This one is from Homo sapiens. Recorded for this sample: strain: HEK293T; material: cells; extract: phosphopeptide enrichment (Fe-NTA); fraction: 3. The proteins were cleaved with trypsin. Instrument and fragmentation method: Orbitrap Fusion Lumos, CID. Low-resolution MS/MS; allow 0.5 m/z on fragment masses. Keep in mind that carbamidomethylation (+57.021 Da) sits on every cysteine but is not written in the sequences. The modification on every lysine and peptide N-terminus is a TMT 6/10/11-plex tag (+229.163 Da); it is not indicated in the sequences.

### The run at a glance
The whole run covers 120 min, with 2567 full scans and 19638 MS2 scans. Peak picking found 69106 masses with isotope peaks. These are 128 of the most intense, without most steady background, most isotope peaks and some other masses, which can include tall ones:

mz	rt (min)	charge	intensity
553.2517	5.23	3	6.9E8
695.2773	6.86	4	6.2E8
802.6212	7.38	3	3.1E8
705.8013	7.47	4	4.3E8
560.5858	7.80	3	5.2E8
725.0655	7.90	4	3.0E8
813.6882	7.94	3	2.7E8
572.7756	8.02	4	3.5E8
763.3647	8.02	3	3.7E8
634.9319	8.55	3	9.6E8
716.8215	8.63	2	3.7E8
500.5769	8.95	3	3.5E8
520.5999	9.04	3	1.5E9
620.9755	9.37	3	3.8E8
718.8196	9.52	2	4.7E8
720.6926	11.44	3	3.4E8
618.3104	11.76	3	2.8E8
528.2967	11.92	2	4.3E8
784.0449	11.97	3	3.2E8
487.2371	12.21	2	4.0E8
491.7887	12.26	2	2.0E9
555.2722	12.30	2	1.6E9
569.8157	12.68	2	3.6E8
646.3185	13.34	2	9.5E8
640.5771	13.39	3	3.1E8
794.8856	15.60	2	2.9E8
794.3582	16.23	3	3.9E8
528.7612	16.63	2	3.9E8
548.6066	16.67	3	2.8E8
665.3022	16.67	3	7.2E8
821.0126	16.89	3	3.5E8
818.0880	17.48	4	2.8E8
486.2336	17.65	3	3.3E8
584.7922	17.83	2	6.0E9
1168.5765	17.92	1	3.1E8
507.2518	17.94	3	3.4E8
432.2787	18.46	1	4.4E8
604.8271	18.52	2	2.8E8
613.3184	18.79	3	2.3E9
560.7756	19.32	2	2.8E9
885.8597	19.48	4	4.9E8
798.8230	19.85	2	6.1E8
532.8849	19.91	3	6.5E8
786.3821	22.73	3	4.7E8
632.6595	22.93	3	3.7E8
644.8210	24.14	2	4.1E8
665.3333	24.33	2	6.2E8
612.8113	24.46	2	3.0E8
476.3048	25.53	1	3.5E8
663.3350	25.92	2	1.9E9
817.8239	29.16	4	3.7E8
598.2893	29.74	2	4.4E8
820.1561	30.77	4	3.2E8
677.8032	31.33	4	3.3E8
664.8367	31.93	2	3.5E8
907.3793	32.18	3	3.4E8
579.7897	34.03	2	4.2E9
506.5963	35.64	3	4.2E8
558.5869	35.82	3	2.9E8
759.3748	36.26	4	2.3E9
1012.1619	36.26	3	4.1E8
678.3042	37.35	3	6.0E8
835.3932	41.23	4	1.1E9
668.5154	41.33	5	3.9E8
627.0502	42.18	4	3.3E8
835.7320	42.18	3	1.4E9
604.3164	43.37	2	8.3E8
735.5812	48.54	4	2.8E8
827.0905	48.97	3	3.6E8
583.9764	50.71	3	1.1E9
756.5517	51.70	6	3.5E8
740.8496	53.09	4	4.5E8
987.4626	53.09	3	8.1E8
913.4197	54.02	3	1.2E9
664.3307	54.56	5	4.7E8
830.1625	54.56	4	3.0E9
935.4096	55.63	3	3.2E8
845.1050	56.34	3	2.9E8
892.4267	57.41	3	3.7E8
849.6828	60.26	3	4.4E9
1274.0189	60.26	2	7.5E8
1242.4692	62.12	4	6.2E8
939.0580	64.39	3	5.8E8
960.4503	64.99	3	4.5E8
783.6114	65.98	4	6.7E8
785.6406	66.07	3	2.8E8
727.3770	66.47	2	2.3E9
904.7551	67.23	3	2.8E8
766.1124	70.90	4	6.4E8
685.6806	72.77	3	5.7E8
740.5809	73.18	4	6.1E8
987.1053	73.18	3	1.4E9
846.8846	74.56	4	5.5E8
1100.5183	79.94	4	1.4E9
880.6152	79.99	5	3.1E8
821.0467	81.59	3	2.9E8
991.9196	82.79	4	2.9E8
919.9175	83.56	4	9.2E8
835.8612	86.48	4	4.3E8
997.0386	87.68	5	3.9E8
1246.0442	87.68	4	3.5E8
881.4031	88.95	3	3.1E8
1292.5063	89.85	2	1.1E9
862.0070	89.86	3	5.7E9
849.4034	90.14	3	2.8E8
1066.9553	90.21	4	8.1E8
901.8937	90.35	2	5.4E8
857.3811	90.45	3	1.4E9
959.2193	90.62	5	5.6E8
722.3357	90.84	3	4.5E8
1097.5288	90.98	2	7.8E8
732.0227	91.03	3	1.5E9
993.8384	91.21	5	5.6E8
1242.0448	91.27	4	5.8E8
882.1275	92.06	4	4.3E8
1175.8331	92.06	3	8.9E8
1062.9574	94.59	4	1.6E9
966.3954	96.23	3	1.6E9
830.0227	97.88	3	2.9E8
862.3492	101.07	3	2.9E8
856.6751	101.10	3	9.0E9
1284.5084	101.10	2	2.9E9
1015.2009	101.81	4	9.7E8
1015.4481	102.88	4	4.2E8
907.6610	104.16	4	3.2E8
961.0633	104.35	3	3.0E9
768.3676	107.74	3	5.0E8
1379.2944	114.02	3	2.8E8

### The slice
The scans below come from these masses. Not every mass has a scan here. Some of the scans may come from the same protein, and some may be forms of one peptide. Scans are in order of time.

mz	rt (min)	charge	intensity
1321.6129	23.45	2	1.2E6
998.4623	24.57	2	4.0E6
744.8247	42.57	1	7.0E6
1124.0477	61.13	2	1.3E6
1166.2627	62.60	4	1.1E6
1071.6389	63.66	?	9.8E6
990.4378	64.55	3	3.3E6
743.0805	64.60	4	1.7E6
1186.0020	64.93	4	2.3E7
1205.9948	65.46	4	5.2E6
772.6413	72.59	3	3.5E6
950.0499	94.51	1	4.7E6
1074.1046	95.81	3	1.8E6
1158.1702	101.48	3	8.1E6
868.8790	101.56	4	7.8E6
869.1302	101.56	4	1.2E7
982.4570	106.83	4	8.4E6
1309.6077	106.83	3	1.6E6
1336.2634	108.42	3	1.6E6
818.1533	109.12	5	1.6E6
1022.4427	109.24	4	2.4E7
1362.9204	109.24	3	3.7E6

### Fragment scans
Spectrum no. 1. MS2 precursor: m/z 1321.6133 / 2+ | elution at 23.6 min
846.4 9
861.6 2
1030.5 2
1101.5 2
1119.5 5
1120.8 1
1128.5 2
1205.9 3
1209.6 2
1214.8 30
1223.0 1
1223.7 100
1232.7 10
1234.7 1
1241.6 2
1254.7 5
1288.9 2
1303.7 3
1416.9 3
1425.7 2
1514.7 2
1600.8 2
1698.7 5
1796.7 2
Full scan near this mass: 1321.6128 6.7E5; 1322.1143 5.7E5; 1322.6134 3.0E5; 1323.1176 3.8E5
Peak identities: y8 (1119.5) | b4 (846.4) | b6 +S(ph)D (1128.5) | b7 +I (1241.6) | y8-H2O (1101.5) | y10-H3PO4 (1303.7) | y11-H3PO4 (1416.9) | y13-H3PO4 (1698.7) | b6-H3PO4 (1030.5) | b7-H2O (1223.7) | b9-H3PO4 (1425.7)
Peptide: SKGDS(ph)DIS(ph)DEEAAQQSK
Chance of being right: 90%
Next best: -
From: Zinc finger CCCH domain-containing protein 13 (ZC3H13, Q5T200)

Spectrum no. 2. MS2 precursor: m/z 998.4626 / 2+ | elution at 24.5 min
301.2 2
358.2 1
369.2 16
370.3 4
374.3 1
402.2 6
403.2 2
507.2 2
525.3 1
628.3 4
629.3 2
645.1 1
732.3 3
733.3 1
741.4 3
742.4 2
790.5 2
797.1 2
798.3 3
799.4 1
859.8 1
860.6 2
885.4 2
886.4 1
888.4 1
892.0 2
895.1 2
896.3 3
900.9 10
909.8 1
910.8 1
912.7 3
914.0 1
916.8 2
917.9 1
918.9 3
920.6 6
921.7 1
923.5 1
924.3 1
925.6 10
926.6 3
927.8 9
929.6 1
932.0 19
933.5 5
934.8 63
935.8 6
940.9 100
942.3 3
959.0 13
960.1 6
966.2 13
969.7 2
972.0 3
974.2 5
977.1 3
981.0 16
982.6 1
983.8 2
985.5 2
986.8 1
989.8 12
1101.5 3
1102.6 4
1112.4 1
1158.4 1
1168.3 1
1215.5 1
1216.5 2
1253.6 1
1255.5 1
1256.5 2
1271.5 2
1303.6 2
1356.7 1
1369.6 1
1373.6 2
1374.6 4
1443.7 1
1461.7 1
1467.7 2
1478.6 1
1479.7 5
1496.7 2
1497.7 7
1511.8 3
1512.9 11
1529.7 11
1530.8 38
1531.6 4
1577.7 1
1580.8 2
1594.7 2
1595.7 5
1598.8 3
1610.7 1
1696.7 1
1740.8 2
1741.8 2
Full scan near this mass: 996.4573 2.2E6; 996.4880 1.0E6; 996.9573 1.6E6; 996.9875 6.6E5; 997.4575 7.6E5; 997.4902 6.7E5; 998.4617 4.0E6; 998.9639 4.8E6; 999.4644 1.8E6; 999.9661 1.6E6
Peak identities: y3 +PPR (369.2) | y14 (1497.7) | b2 +AT (402.2) | b4 +PE (628.3) | b5 +L (741.4) | b9 (1101.5) | y5-H3PO4 (525.3) | y14-H2O (1479.7) | y15-H3PO4 (1496.7) | b14-H3PO4 (1529.7) | y3 isotope (370.3) | b2 isotope (403.2) | b4 isotope (629.3)
Peptide: ATPELGSSENSASS(ph)PPR
Chance of being right: 85%
Next best: ATPELGSSENSAS(ph)SPPR 5%
Positional isomers that this scan does not fully resolve.
From: Fanconi anemia group J protein (BRIP1, Q9BX63)

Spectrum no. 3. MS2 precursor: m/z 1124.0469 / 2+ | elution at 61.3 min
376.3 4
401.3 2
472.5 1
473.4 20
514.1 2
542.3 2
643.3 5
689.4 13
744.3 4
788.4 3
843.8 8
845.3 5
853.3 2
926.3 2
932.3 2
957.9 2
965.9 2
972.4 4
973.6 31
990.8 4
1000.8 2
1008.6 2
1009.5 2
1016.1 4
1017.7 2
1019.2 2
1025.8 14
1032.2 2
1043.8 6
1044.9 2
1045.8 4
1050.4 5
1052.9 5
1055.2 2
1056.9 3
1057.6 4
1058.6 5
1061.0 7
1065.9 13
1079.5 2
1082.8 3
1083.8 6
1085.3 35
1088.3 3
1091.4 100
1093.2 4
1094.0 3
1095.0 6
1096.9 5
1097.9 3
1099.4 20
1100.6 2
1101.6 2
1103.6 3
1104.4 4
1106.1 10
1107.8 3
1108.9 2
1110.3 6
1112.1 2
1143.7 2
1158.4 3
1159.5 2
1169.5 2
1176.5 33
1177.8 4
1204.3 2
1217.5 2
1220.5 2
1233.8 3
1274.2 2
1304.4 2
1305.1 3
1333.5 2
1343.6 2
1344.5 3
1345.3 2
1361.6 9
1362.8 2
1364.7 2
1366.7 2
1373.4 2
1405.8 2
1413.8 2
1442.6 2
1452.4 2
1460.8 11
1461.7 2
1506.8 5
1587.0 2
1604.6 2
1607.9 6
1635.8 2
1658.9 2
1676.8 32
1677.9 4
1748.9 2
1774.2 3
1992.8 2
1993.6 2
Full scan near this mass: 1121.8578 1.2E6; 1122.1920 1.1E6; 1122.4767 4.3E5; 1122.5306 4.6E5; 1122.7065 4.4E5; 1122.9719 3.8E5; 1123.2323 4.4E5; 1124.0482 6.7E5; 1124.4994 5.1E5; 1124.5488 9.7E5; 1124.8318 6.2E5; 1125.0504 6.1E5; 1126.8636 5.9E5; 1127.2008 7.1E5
Peak identities: y1 +K (376.3) | y2 +P (473.4) | b4 (643.3) | b5 +T (744.3) | b6 +T (845.3) | b9 +SED (1176.5) | b10 +G (1233.8) | b11 +Q (1361.6) | b12 +V (1460.8) | b13 +F (1607.9) | y3-H3PO4 (542.3) | y4-H3PO4 (689.4) | y5-H3PO4 (788.4) | y7-H3PO4 (973.6) | y11-H3PO4 (1405.8) | y12-H3PO4 (1506.8) | y13-H3PO4 (1635.8) | y14-H3PO4 (1748.9) | b9-H2O (1158.4) | b11-H2O (1343.6) | b11-NH3 (1344.5) | b12-H2O (1442.6) | b14-H3PO4 (1676.8) | b11 isotope (1362.8) | b12 isotope (1461.7) | b14-H3PO4 isotope (1677.9)
Peptide: GNIETTSEDGQVFS(ph)PK
Chance of being right: 99%
Next best: -
From: Zinc finger CCCH domain-containing protein 13 (ZC3H13, Q5T200)

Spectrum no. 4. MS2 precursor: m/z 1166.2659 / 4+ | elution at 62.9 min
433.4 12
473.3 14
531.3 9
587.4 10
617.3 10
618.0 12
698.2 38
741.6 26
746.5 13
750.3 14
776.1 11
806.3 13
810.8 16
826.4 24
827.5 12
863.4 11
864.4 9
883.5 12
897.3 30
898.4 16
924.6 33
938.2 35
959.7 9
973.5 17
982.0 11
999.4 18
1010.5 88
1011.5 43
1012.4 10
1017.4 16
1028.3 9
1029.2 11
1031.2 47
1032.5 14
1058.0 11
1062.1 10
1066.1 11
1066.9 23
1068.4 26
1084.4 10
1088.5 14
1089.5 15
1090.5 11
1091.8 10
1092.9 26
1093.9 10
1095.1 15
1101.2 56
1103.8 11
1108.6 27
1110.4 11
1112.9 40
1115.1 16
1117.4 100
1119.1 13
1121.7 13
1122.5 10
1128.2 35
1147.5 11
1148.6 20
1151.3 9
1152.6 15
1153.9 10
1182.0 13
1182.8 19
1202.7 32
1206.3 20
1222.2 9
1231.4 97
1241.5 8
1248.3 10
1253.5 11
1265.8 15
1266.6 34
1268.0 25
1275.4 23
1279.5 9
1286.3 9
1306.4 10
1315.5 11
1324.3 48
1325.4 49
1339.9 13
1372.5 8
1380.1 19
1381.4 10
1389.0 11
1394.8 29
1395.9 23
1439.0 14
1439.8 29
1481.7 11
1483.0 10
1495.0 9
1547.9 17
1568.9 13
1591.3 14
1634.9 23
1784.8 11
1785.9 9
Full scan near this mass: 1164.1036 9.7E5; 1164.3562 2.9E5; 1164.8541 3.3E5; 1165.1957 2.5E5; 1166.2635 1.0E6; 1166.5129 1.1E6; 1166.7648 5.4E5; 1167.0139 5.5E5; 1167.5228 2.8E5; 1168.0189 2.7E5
Peak identities: y2 +GK (433.4) | y5 +EED (806.3) | y11^2+ (746.5) | y14^2+ +SS(ph)E (938.2) | y15^2+ +A (973.5) | y16^2+ +D (1031.2) | y18^2+ +TA (1117.4) | y20^2+ +GN (1202.7) | y21^2+ +G (1231.4) | y23^2+ +GE (1324.3) | y25^2+ +TE (1439.0) | b4 (698.2) | b5 +Q (826.4) | b6 +A (897.3) | b7 +I (1010.5) | b9 +QQ (1266.6) | b10 +Q (1394.8) | b11 +S (1481.7) | b12 +S (1568.9) | b14 +SE (1784.8) | b18^2+ (1101.2) | b22^2+ (1265.8) | y15-H3PO4^2+ (924.6) | y21-H3PO4^2+ (1182.0) | y7^2+ or y3-NH3 (531.3) | b5 isotope (827.5) | b6 isotope (898.4) | b7 isotope (1011.5) | b10 isotope (1395.9) | b14 isotope (1785.9)
Peptide: FTGYQAIQQQSSSETEGEGGNTADASS(ph)EEEGDRVEEDGK picked at isotope +1
Chance of being right: 50%
Next best: FTGYQAIQQQSSSETEGEGGNTADAS(ph)SEEEGDRVEEDGK picked at isotope +1 40%; FTGYQAIQQQSSSETEGEGGN(deam)TADAS(ph)SEEEGDRVEEDGK 10%
From: Hepatoma-derived growth factor-related protein 3 (HDGFL3, Q9Y3E1)

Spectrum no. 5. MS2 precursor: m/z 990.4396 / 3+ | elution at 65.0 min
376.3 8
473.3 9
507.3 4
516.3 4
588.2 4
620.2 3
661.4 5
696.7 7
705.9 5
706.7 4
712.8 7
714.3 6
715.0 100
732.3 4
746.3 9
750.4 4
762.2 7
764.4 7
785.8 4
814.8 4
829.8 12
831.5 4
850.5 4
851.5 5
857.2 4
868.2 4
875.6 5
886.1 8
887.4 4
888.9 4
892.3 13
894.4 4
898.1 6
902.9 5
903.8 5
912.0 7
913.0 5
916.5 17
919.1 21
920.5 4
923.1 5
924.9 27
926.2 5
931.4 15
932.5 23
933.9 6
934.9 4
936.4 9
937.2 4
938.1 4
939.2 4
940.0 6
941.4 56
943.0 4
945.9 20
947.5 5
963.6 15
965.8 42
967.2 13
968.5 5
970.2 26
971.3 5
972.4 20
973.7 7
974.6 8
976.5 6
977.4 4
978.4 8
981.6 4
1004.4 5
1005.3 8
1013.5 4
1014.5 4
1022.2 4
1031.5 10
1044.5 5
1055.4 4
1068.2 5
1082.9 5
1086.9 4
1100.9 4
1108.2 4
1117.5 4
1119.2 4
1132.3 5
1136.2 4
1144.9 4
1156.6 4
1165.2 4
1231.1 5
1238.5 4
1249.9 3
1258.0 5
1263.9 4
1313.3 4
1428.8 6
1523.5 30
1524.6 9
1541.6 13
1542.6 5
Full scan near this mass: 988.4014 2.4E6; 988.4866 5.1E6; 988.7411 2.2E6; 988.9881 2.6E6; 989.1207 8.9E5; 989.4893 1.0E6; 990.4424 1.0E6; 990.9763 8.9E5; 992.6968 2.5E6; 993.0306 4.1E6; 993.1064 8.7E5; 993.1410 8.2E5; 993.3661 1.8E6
Peak identities: y1 +K (376.3) | y2 +P (473.3) | y4 +ST (661.4) | y8 (1031.5) | y12 (1428.8) | y12^2+ (715.0) | y13^2+ +V (764.4) | y15^2+ +AT (850.5) | y16^2+ +A (886.1) | b11 (1541.6) | b15^2+ (970.2) | y7-H2O (916.5) | y8-H2O (1013.5) | y17-H2O^2+ (941.4) | b6-H3PO4 (972.4) | b11-H2O (1523.5) | b11-H2O isotope (1524.6) | b11 isotope (1542.6)
Peptide: FS(ph)DS(ph)EDEAATVPGNEPTTASTPK
Chance of being right: 85%
Next best: FS(ph)DSEDEAAT(ph)VPGNEPTTASTPK 10%; FSDS(ph)EDEAAT(ph)VPGNEPTTASTPK 5%
Positional isomers that this scan does not fully resolve.
From: RNA exonuclease 1 homolog (REXO1, Q8N1G1)

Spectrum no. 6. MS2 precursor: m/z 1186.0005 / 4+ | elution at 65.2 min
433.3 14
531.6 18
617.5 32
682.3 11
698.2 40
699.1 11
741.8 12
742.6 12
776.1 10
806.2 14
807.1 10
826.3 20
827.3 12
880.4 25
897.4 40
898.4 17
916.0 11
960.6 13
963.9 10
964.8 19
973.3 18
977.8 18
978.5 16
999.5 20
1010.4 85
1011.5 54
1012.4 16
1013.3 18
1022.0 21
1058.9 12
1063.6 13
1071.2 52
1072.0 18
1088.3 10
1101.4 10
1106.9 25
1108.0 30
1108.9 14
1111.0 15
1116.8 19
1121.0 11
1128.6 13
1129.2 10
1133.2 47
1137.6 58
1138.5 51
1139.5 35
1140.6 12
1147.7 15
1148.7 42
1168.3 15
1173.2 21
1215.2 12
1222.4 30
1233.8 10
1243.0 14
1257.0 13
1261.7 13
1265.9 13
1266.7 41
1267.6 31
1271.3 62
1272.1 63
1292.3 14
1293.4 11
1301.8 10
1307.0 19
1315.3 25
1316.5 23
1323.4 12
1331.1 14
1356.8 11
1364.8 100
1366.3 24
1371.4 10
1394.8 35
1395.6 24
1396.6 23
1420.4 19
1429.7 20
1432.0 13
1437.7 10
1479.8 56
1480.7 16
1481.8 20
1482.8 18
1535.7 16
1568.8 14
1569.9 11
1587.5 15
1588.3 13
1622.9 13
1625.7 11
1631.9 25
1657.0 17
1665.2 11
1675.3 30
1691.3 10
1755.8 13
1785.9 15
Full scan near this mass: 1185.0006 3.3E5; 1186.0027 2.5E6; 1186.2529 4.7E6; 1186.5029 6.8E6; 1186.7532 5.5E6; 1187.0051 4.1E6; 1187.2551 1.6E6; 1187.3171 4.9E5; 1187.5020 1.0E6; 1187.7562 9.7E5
Peak identities: y2 +GK (433.3) | y5 +EED (806.2) | y9^2+ (617.5) | y21^2+ (1271.3) | b4 (698.2) | b5 +Q (826.3) | b6 +A (897.4) | b7 +I (1010.4) | b9 +QQ (1266.7) | b10 +Q (1394.8) | b11 +S (1481.8) | b12 +S (1568.8) | b21^2+ (1215.2) | b28^2+ (1625.7) | b6-NH3 (880.4) | b4 isotope (699.1) | b5 isotope (827.3) | b6 isotope (898.4) | b7 isotope (1011.5) | b9 isotope (1267.6) | b10 isotope (1395.6) | b11 isotope (1482.8) | b12 isotope (1569.9)
Peptide: FTGYQAIQQQSSSETEGEGGNTADAS(ph)S(ph)EEEGDRVEEDGK
Chance of being right: 90%
Next best: -
From: Hepatoma-derived growth factor-related protein 3 (HDGFL3, Q9Y3E1)

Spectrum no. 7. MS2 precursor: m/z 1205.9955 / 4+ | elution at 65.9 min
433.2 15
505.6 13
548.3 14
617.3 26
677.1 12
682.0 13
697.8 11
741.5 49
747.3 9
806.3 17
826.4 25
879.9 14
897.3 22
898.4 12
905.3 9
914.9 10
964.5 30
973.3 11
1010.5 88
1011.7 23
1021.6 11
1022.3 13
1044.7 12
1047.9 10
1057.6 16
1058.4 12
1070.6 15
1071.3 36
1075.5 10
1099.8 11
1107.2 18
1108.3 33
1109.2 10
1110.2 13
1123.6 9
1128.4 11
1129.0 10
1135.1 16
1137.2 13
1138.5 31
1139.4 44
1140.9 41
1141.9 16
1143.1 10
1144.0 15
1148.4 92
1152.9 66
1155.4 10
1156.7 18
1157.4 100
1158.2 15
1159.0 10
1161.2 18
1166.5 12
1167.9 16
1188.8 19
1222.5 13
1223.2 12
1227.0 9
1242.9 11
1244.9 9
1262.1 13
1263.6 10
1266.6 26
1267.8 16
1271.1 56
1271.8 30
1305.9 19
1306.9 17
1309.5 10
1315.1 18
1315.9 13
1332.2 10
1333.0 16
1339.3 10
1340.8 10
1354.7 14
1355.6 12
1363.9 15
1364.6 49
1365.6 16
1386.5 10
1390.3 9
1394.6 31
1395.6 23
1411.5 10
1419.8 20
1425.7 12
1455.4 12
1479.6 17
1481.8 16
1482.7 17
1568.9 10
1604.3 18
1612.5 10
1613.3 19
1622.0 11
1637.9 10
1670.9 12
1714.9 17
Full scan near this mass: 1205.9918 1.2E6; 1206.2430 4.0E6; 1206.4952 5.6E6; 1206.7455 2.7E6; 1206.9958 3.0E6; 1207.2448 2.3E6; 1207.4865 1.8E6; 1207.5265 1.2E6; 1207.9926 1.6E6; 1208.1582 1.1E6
Peak identities: y2 +GK (433.2) | y3 +D (548.3) | y5 +EE (806.3) | y9^2+ (617.3) | y18^2+ (1157.4) | y20^2+ +GN (1242.9) | y21^2+ +G (1271.1) | y23^2+ +GE (1363.9) | b5 (826.4) | b6 +A (897.3) | b7 +I (1010.5) | b8 +Q (1138.5) | b9 +Q (1266.6) | b10 +Q (1394.6) | b11^2+ +S (741.5) | b18^2+ (1140.9) | y15-H3PO4^2+ (964.5) | y23-H3PO4^2+ (1315.1) | b6 isotope (898.4) | b10 isotope (1395.6)
Peptide: FTGYQAIQQQSSS(ph)ETEGEGGNTADAS(ph)S(ph)EEEGDRVEEDGK
Chance of being right: 45%
Next best: FTGYQAIQQQSSSET(ph)EGEGGNTADAS(ph)S(ph)EEEGDRVEEDGK 15%; FTGYQAIQQQSS(ph)SETEGEGGNTADAS(ph)S(ph)EEEGDRVEEDGK 15%; FTGYQAIQQQSSS(ph)ETEGEGGNT(ph)ADASS(ph)EEEGDRVEEDGK 5%
Positional isomers that this scan does not fully resolve.
From: Hepatoma-derived growth factor-related protein 3 (HDGFL3, Q9Y3E1), if the peptide is right

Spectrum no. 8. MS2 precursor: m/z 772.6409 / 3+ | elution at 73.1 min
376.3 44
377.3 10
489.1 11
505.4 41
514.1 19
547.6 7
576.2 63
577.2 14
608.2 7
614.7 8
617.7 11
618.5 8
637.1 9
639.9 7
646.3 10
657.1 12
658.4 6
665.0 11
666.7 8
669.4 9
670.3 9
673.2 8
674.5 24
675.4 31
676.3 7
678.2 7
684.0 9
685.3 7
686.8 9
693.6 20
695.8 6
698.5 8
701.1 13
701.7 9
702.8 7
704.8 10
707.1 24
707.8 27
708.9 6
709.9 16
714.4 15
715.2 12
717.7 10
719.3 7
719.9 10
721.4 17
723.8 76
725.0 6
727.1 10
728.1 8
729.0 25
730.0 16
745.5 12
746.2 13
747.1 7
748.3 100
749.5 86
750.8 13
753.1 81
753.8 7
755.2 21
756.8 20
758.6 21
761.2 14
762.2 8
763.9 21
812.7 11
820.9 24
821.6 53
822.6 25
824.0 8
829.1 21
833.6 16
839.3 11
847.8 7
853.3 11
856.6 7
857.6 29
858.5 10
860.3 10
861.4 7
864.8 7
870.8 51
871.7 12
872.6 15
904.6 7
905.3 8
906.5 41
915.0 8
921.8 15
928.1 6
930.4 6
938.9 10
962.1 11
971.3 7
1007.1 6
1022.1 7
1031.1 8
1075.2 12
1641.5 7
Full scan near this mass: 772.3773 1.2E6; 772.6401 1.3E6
Peak identities: y1 +K (376.3) | y2 +E (505.4) | y3 +A (576.2) | y4 +V (675.4) | y7^2+ +DGE (489.1) | y9^2+ +FS(ph) (646.3) | b10^2+ (756.8) | b11 +E (1641.5) | b11^2+ (821.6) | b12^2+ +V (870.8) | b13^2+ +A (906.5) | y4-NH3 (658.4) | y14-H3PO4^2+ (930.4) | b5-H3PO4 (761.2) | b9-H2O^2+ (719.3) | b10-H3PO4^2+ (707.8) | b13-H3PO4^2+ (857.6) | b14-H3PO4^2+ (921.8) | y1 isotope (377.3) | y3 isotope (577.2) | y4 isotope (676.3) | b5-H3PO4 isotope (762.2)
Peptide: EGS(ph)EFS(ph)FS(ph)DGEVAEK
Chance of being right: 95%
Next best: -
From: Serine/threonine-protein kinase RIO2 (RIOK2, Q9BVS4)

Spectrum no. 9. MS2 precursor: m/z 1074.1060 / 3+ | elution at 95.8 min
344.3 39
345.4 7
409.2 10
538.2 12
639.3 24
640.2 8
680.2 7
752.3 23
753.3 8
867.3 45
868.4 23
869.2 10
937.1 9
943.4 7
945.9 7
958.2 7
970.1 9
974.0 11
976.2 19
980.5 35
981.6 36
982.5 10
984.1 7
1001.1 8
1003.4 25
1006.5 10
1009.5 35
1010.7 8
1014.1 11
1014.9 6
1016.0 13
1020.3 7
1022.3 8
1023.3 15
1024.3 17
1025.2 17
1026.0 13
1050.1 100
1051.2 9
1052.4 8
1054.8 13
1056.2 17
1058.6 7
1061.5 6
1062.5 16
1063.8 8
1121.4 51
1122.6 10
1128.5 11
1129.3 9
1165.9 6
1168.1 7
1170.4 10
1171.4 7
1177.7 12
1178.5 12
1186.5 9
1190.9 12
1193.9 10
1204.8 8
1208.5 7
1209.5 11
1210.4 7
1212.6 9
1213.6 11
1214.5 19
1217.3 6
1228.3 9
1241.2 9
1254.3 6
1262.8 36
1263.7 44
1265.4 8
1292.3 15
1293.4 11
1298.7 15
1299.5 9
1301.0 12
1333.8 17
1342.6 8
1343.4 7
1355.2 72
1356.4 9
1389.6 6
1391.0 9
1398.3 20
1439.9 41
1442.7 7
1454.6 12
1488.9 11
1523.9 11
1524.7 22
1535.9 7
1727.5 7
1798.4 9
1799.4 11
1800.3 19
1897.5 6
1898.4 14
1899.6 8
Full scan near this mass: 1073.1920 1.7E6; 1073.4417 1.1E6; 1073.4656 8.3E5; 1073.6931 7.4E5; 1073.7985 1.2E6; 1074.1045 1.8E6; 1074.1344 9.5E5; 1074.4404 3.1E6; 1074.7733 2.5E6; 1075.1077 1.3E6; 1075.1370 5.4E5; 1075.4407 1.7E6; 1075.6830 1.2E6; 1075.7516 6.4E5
Peak identities: y3 +YAR (409.2) | y5 +TE (639.3) | y6 +L (752.3) | y7 +D (867.3) | y8 +L (980.5) | y10 +EV (1208.5) | y22^2+ (1391.0) | b1 +N (344.3) | b8 (1170.4) | b17^2+ (1177.7) | b23^2+ (1523.9) | y9-H2O (1061.5) | b14-H3PO4^2+ (958.2) | b15-H3PO4^2+ (1022.3) | b17-H3PO4^2+ (1128.5) | y4 or b3 (538.2) | y9-NH3 or b15-H2O^2+ (1062.5) | y5 isotope (640.2) | y6 isotope (753.3) | y7 isotope (868.4) | b8 isotope (1171.4)
Peptide: NPPPQDYES(ph)DDDS(ph)YEVLDLTEYAR
Chance of being right: 45%
Next best: NPPPQDYESDDDS(ph)Y(ph)EVLDLTEYAR 15%; NPPPQDYES(ph)DDDSY(ph)EVLDLTEYAR 15%; NPPPQDY(ph)ESDDDS(ph)YEVLDLTEYAR 10%
Positional isomers that this scan does not fully resolve.
From: FUN14 domain-containing protein 1 (FUNDC1, Q8IVP5)

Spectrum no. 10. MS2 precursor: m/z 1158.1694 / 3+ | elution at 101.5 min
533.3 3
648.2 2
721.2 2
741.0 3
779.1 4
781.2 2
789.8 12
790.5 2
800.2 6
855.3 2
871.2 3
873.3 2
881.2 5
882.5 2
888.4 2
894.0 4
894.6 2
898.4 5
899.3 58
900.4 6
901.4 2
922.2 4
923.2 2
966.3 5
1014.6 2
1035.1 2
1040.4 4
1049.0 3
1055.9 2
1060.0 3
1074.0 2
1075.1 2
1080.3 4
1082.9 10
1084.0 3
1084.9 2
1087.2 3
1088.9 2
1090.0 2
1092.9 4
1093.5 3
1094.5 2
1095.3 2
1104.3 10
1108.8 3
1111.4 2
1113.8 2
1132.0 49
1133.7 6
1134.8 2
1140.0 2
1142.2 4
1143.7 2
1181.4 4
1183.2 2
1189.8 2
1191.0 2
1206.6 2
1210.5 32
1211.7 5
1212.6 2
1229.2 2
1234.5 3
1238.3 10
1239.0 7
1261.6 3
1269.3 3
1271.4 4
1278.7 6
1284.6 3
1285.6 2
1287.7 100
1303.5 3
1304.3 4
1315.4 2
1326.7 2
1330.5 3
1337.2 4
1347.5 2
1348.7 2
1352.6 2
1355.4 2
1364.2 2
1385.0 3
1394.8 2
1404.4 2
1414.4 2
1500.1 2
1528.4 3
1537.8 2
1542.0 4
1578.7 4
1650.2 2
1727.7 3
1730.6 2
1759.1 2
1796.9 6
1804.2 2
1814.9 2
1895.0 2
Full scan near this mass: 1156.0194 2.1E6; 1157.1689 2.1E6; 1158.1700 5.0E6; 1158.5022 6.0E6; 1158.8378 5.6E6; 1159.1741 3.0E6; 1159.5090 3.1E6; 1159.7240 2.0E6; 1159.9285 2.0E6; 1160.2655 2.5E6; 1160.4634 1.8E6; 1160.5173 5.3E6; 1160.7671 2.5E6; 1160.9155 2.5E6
Peak identities: y4 (533.3) | y6 +MD (779.1) | y9 +PID (1104.3) | y10 +S(ph) (1271.4) | y13 +PPL (1578.7) | y13^2+ (789.8) | y14^2+ +S(ph) (873.3) | y16^2+ +GE (966.3) | y19^2+ +PSF (1132.0) | y20^2+ +V (1181.4) | y22^2+ +PD (1287.7) | y23^2+ +V (1337.2) | b5 (800.2) | b6 +V (899.3) | b8 +PD (1111.4) | b9 +V (1210.5) | b11 +PS (1394.8) | b22^2+ (1347.5) | y19-H3PO4^2+ (1082.9) | y22-H3PO4^2+ (1238.3) | b23-H3PO4^2+ (1364.2) | b6 isotope (900.4) | b9 isotope (1211.7)
Peptide: DEPQTVPDVPSFGES(ph)PPLS(ph)PIDMDTQER
Chance of being right: 98%
Next best: -
From: Transcription factor JunD (JUND, P17535)

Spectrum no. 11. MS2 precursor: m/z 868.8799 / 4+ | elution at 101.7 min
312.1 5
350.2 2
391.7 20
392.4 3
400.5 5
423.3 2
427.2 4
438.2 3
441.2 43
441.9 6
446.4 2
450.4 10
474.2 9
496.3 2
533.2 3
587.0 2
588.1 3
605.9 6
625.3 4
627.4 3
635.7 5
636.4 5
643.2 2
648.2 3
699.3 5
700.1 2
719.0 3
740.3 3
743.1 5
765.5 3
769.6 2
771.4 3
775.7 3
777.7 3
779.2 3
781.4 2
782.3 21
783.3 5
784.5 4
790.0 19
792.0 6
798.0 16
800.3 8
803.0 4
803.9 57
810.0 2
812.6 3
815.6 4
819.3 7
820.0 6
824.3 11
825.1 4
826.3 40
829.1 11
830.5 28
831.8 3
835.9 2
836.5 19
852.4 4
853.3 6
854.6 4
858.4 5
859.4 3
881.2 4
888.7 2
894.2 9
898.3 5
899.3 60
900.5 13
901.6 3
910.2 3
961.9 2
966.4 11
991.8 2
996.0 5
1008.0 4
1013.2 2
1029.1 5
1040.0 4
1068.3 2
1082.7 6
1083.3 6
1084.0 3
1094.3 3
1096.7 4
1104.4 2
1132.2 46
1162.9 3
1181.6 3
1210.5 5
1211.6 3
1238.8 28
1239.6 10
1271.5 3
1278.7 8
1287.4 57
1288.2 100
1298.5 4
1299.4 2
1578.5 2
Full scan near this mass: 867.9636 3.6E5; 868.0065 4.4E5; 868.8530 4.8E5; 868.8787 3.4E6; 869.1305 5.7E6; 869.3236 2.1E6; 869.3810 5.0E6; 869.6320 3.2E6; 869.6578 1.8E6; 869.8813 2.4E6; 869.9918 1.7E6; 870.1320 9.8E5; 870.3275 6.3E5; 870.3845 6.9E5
Same neutral mass as scan 10, in a different charge state and at about the same time. Shared peaks include that scan's y9, y10, y13, y13^2+, y16^2+, y19^2+, y20^2+ and y22^2+.
Peak identities: y4 (533.2) | y5 +D (648.2) | y6 +M (779.2) | y7 +D (894.2) | y9 +PI (1104.4) | y10 +S(ph) (1271.5) | y13 +PPL (1578.5) | y13^2+ (790.0) | y16^2+ +GES(ph) (966.4) | y17^2+ +F (1040.0) | y19^2+ +PS (1132.2) | y20^2+ +V (1181.6) | y22^2+ +PD (1287.4) | b2 +DE (474.2) | b4 +PQ (699.3) | b5 +T (800.3) | b6 +V (899.3) | b6^2+ (450.4) | b9 +PDV (1210.5) | y14-H3PO4^2+ (824.3) | b5-H2O (782.3) | y21^2+ or y22-H3PO4^2+ (1238.8) | b4 isotope (700.1) | b6 isotope (900.5) | b9 isotope (1211.6)
Peptide: DEPQTVPDVPSFGES(ph)PPLS(ph)PIDMDTQER
Chance of being right: 98%
Next best: -
From: Transcription factor JunD (JUND, P17535)

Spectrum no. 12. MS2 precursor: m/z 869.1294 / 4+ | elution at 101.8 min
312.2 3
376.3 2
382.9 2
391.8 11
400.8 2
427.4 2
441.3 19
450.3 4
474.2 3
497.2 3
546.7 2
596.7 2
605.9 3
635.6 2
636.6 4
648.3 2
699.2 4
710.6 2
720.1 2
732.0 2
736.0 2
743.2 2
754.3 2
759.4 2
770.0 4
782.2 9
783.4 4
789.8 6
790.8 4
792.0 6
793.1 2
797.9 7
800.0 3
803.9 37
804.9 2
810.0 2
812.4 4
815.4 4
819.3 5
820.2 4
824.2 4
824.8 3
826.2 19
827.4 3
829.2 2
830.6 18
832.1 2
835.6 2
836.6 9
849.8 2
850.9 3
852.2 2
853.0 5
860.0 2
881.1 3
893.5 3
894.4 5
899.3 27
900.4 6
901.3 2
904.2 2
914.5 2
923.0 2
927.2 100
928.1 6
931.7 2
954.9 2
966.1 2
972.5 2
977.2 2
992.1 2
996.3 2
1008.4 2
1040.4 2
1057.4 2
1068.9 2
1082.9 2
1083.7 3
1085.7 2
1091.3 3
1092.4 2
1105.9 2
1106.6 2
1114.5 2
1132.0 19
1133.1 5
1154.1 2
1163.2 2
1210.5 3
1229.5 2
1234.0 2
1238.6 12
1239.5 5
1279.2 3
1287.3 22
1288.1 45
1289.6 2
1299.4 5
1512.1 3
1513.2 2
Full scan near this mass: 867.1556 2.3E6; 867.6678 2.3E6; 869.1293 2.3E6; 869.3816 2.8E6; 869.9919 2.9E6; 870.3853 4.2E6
Peak identities: y5 (648.3) | y7 +DM (894.4) | y19^2+ (1132.0) | y22^2+ +PDV (1287.3) | b2 +DE (474.2) | b9 (1210.5) | y22-H3PO4^2+ (1238.6) | b6 or b15-H3PO4^2+ (899.3)
Peptide: DEPQTVPDVPSFGES(ph)PPLS(ph)PIDMDTQER picked at isotope +1
Chance of being right: 65%
Next best: DEPQTVPDVPS(ph)FGESPPLS(ph)PIDMDTQER picked at isotope +1 30%
Positional isomers that this scan does not fully resolve.
From: Transcription factor JunD (JUND, P17535)

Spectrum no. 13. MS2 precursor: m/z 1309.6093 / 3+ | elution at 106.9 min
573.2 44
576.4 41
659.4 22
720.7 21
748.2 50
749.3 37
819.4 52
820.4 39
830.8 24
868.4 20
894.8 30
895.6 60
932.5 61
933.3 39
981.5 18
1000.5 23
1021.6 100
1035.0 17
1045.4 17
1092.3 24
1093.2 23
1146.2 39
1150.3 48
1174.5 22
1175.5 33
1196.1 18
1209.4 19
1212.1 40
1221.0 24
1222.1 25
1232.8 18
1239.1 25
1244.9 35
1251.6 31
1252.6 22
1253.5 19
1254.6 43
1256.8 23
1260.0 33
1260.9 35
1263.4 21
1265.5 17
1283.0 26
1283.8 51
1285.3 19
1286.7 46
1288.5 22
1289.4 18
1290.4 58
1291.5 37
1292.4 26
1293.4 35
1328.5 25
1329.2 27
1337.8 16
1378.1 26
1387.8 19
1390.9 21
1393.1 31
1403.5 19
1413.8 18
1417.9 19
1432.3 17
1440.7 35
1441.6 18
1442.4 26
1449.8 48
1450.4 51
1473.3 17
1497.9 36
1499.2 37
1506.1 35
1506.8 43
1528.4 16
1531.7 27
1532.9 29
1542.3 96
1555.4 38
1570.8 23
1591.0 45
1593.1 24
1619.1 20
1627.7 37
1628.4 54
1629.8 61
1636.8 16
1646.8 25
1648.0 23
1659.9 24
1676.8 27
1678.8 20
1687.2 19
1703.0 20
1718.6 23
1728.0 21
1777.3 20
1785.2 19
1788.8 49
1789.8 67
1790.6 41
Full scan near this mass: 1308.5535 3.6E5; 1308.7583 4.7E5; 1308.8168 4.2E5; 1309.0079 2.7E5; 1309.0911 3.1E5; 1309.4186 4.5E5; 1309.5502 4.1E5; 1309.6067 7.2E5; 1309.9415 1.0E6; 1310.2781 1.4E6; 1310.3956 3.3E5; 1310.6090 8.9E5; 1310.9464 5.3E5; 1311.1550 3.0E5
Peak identities: y3 +AEK (576.4) | y5 +GD (748.2) | y6 +A (819.4) | y7 +L (932.5) | y9 +EI (1174.5) | y12 +ELD (1531.7) | y13 +D (1646.8) | y16^2+ +IS(ph)D (1021.6) | y20^2+ (1244.9) | y22^2+ +GE (1337.8) | b3 +LDD (573.2) | b6 +AHS (868.4) | b7 +L (981.5) | b16 (1788.8) | b16^2+ (894.8) | b22^2+ (1263.4) | b26^2+ (1497.9) | y22-H3PO4^2+ (1288.5) | b27-H3PO4^2+ (1506.1) | b30-H3PO4^2+ (1627.7) | y7 isotope (933.3) | y12 isotope (1532.9) | y13 isotope (1648.0)
Peptide: LDDAHSLGSGAGEGYEPIS(ph)DDELDEILAGDAEK
Chance of being right: 98%
Next best: -
From: Zinc finger CCCH domain-containing protein 13 (ZC3H13, Q5T200)

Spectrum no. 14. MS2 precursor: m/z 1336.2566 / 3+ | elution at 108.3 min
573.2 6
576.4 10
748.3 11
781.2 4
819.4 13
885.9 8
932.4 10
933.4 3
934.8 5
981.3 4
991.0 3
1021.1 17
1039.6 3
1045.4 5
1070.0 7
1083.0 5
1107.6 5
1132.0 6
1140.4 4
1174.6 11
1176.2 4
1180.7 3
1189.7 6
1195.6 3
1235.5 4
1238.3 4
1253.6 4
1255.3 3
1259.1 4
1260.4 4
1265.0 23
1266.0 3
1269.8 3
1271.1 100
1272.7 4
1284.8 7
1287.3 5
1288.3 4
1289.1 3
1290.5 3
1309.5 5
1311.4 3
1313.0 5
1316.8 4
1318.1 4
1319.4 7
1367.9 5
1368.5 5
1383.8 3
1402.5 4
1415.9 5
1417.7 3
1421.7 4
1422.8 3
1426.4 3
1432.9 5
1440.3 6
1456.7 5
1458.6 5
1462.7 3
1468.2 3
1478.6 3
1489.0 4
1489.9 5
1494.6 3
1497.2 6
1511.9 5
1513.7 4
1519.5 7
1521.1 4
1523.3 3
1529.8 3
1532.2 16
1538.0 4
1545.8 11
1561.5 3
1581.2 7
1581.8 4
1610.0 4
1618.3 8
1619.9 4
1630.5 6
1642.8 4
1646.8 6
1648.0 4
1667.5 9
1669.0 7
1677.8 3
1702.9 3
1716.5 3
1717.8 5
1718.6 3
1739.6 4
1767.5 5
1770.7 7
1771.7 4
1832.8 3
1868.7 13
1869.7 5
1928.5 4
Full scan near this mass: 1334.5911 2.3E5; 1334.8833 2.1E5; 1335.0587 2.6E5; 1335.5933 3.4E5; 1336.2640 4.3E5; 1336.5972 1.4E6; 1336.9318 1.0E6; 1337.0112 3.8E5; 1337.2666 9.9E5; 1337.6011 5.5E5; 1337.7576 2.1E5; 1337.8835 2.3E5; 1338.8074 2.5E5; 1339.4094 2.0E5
Relative to scan 13, the neutral mass is about 79.94 Da heavier. The peaks in common include scan 13's b3, y3, y5, y6, y7, y9 and y13. Shifted by that mass: scan 13's b16 to 1868.7.
Peak identities: y3 +AEK (576.4) | y5 +GD (748.3) | y6 +A (819.4) | y7 +L (932.4) | y8 +I (1045.4) | y9 +E (1174.6) | y13 (1646.8) | y17^2+ (1070.0) | y30^2+ (1717.8) | y32^2+ +DD (1832.8) | b3 +LDD (573.2) | b5 +AH (781.2) | b13 (1519.5) | b15 +GY (1739.6) | b16 +E (1868.7) | y20-H3PO4^2+ (1195.6) | b9-H3PO4 (1107.6) | b13-H3PO4 (1421.7) | b14-H3PO4 (1478.6) | b16-H3PO4 (1770.7) | b16-H3PO4^2+ (885.9) | b18-H3PO4^2+ (991.0) | b20-H3PO4^2+ (1132.0) | b26-H3PO4^2+ (1489.0) | b27-H3PO4^2+ (1545.8) | b28-H3PO4^2+ (1581.2) | b30-H3PO4^2+ (1667.5) | b31-H3PO4^2+ (1702.9) | b32-H3PO4^2+ (1767.5) | y17-H3PO4^2+ or y16^2+ (1021.1) | y7 isotope (933.4) | b13-H3PO4 isotope (1422.8) | b16-H3PO4 isotope (1771.7) | b16 isotope (1869.7)
Peptide: LDDAHSLGS(ph)GAGEGYEPIS(ph)DDELDEILAGDAEK
Chance of being right: 60%
Next best: LDDAHS(ph)LGSGAGEGYEPIS(ph)DDELDEILAGDAEK 35%
Positional isomers that this scan does not fully resolve.
From: Zinc finger CCCH domain-containing protein 13 (ZC3H13, Q5T200)

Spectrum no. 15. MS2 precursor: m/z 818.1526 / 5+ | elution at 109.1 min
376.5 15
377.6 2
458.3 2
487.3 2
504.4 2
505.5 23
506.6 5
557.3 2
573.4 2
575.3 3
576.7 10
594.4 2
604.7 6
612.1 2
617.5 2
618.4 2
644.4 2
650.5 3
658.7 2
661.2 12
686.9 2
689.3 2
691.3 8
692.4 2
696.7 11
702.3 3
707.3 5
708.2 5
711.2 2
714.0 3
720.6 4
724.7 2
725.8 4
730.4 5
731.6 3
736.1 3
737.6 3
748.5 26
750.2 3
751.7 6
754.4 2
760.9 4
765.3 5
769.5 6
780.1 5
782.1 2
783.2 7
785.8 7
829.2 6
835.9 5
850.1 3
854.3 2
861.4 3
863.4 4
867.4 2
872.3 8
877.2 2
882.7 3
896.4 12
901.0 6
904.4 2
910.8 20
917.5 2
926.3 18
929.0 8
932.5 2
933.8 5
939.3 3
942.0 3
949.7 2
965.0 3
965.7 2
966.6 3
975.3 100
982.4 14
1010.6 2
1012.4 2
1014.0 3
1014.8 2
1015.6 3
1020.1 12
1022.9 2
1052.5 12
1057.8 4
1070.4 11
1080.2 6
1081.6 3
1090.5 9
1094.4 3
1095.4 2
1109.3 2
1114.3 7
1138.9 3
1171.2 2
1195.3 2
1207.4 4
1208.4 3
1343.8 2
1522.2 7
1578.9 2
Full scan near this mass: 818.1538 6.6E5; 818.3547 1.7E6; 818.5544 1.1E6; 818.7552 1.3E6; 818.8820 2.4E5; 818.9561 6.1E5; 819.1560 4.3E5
Peak identities: y1 +K (376.5) | y2 +E (505.5) | y3 +A (576.7) | y5 +GD (748.5) | y17^2+ (1070.4) | b2 +LD (458.3) | b15^2+ (910.8) | b16^2+ +E (975.3) | b18^2+ +PI (1080.2) | b11-H3PO4^2+ (658.7) | b13-H3PO4^2+ (751.7) | b14-H3PO4^2+ (780.1) | b15-H3PO4^2+ (861.4) | b16-H3PO4^2+ (926.3) | y1 isotope (377.6) | y2 isotope (506.6)
Peptide: LDDAHS(ph)LGS(ph)GAGEGYEPIS(ph)DDELDEILAGDAEK
Chance of being right: 85%
Next best: -
From: Zinc finger CCCH domain-containing protein 13 (ZC3H13, Q5T200)

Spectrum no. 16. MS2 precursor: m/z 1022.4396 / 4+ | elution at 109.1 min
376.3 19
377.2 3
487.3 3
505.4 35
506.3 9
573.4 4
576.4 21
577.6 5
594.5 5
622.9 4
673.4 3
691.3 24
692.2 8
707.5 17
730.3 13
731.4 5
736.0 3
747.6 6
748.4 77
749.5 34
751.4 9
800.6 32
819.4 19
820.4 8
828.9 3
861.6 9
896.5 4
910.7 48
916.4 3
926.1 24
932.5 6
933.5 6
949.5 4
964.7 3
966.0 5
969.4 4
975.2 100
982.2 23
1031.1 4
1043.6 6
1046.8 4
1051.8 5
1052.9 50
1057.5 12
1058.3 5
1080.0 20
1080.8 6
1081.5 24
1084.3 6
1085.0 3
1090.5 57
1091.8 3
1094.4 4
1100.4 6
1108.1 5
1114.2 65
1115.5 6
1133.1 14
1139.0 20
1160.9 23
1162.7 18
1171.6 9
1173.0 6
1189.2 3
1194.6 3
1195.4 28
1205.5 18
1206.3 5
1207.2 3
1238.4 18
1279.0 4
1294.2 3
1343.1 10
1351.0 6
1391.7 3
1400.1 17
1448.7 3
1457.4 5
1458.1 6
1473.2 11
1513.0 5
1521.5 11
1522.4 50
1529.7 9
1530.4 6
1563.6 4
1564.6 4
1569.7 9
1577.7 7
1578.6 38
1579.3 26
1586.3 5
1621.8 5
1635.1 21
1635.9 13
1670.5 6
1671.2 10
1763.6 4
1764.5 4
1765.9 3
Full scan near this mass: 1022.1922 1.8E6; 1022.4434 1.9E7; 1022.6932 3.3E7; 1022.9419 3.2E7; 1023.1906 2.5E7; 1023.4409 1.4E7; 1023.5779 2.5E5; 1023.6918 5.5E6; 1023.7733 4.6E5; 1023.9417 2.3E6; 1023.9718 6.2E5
Same neutral mass as scan 15, in a different charge state and at about the same time. Recurring here: that scan's b15^2+, b16^2+, b18^2+, y1, y2, y3 and y5.
Peak identities: y1 +K (376.3) | y2 +E (505.4) | y3 +A (576.4) | y4 +D (691.3) | y5 +G (748.4) | y6 +A (819.4) | y7 +L (932.5) | b3 +LDD (573.4) | b11^2+ (707.5) | b13^2+ +GE (800.6) | b14^2+ +G (828.9) | b15^2+ +Y (910.7) | b16^2+ +E (975.2) | b18^2+ +PI (1080.0) | b22^2+ (1343.1) | b26^2+ (1578.6) | b27^2+ +L (1635.1) | y2-H2O (487.3) | y4-H2O (673.4) | b8-H2O (1100.4) | b10-H3PO4^2+ (622.9) | b13-H3PO4^2+ (751.4) | b15-H3PO4^2+ (861.6) | b16-H3PO4^2+ (926.1) | b18-H3PO4^2+ (1031.1) | b22-H3PO4^2+ (1294.2) | b23-H3PO4^2+ (1351.0) | a8 (1090.5) | b25^2+ or y27-H3PO4^2+ (1521.5) | y1 isotope (377.2) | y2 isotope (506.3) | y3 isotope (577.6) | y4 isotope (692.2) | y5 isotope (749.5) | y6 isotope (820.4)
Peptide: LDDAHS(ph)LGS(ph)GAGEGYEPIS(ph)DDELDEILAGDAEK
Chance of being right: 90%
Next best: -
From: Zinc finger CCCH domain-containing protein 13 (ZC3H13, Q5T200)

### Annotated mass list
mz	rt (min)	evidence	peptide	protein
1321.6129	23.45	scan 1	SKGDS(ph)DIS(ph)DEEAAQQSK	ZC3H13
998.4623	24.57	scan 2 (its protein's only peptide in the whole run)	ATPELGSSENSASS(ph)PPR (site uncertain)	BRIP1 (rests on one peptide)
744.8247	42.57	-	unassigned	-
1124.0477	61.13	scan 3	GNIETTSEDGQVFS(ph)PK	ZC3H13
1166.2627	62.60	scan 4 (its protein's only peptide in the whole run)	FTGYQAIQQQSSSETEGEGGNTADASS(ph)EEEGDRVEEDGK picked at isotope +1 (modification uncertain)	HDGFL3 (rests on one peptide)
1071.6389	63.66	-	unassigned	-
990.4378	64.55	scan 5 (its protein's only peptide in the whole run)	FS(ph)DS(ph)EDEAATVPGNEPTTASTPK (site uncertain)	REXO1 (rests on one peptide)
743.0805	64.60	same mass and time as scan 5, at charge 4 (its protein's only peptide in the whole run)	FS(ph)DS(ph)EDEAATVPGNEPTTASTPK (site uncertain)	REXO1 (rests on one peptide)
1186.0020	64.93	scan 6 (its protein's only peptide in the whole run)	FTGYQAIQQQSSSETEGEGGNTADAS(ph)S(ph)EEEGDRVEEDGK	HDGFL3 (rests on one peptide)
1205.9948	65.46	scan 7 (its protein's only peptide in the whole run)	FTGYQAIQQQSSS(ph)ETEGEGGNTADAS(ph)S(ph)EEEGDRVEEDGK (only a guess)	HDGFL3, if the peptide is right (rests on one peptide)
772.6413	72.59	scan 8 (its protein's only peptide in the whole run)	EGS(ph)EFS(ph)FS(ph)DGEVAEK	RIOK2 (rests on one peptide)
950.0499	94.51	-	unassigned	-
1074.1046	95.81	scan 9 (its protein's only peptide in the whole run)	NPPPQDYES(ph)DDDS(ph)YEVLDLTEYAR (site uncertain)	FUNDC1 (rests on one peptide)
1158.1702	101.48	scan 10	DEPQTVPDVPSFGES(ph)PPLS(ph)PIDMDTQER	JUND
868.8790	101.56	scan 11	DEPQTVPDVPSFGES(ph)PPLS(ph)PIDMDTQER	JUND
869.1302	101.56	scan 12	DEPQTVPDVPSFGES(ph)PPLS(ph)PIDMDTQER picked at isotope +1 (site uncertain)	JUND
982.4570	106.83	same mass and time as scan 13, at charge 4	LDDAHSLGSGAGEGYEPIS(ph)DDELDEILAGDAEK	ZC3H13
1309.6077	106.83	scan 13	LDDAHSLGSGAGEGYEPIS(ph)DDELDEILAGDAEK	ZC3H13
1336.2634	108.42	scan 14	LDDAHSLGS(ph)GAGEGYEPIS(ph)DDELDEILAGDAEK (site uncertain)	ZC3H13
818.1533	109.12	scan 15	LDDAHS(ph)LGS(ph)GAGEGYEPIS(ph)DDELDEILAGDAEK	ZC3H13
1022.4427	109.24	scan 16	LDDAHS(ph)LGS(ph)GAGEGYEPIS(ph)DDELDEILAGDAEK	ZC3H13
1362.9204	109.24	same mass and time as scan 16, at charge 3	LDDAHS(ph)LGS(ph)GAGEGYEPIS(ph)DDELDEILAGDAEK	ZC3H13

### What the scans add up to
- Scans 1, 3, 13, 14, 15 and 16: 3 peptides of Zinc finger CCCH domain-containing protein 13 (ZC3H13, Q5T200). These scans cover residues 980-995, 1010-1026 and 1447-1479 of its 1668 residues.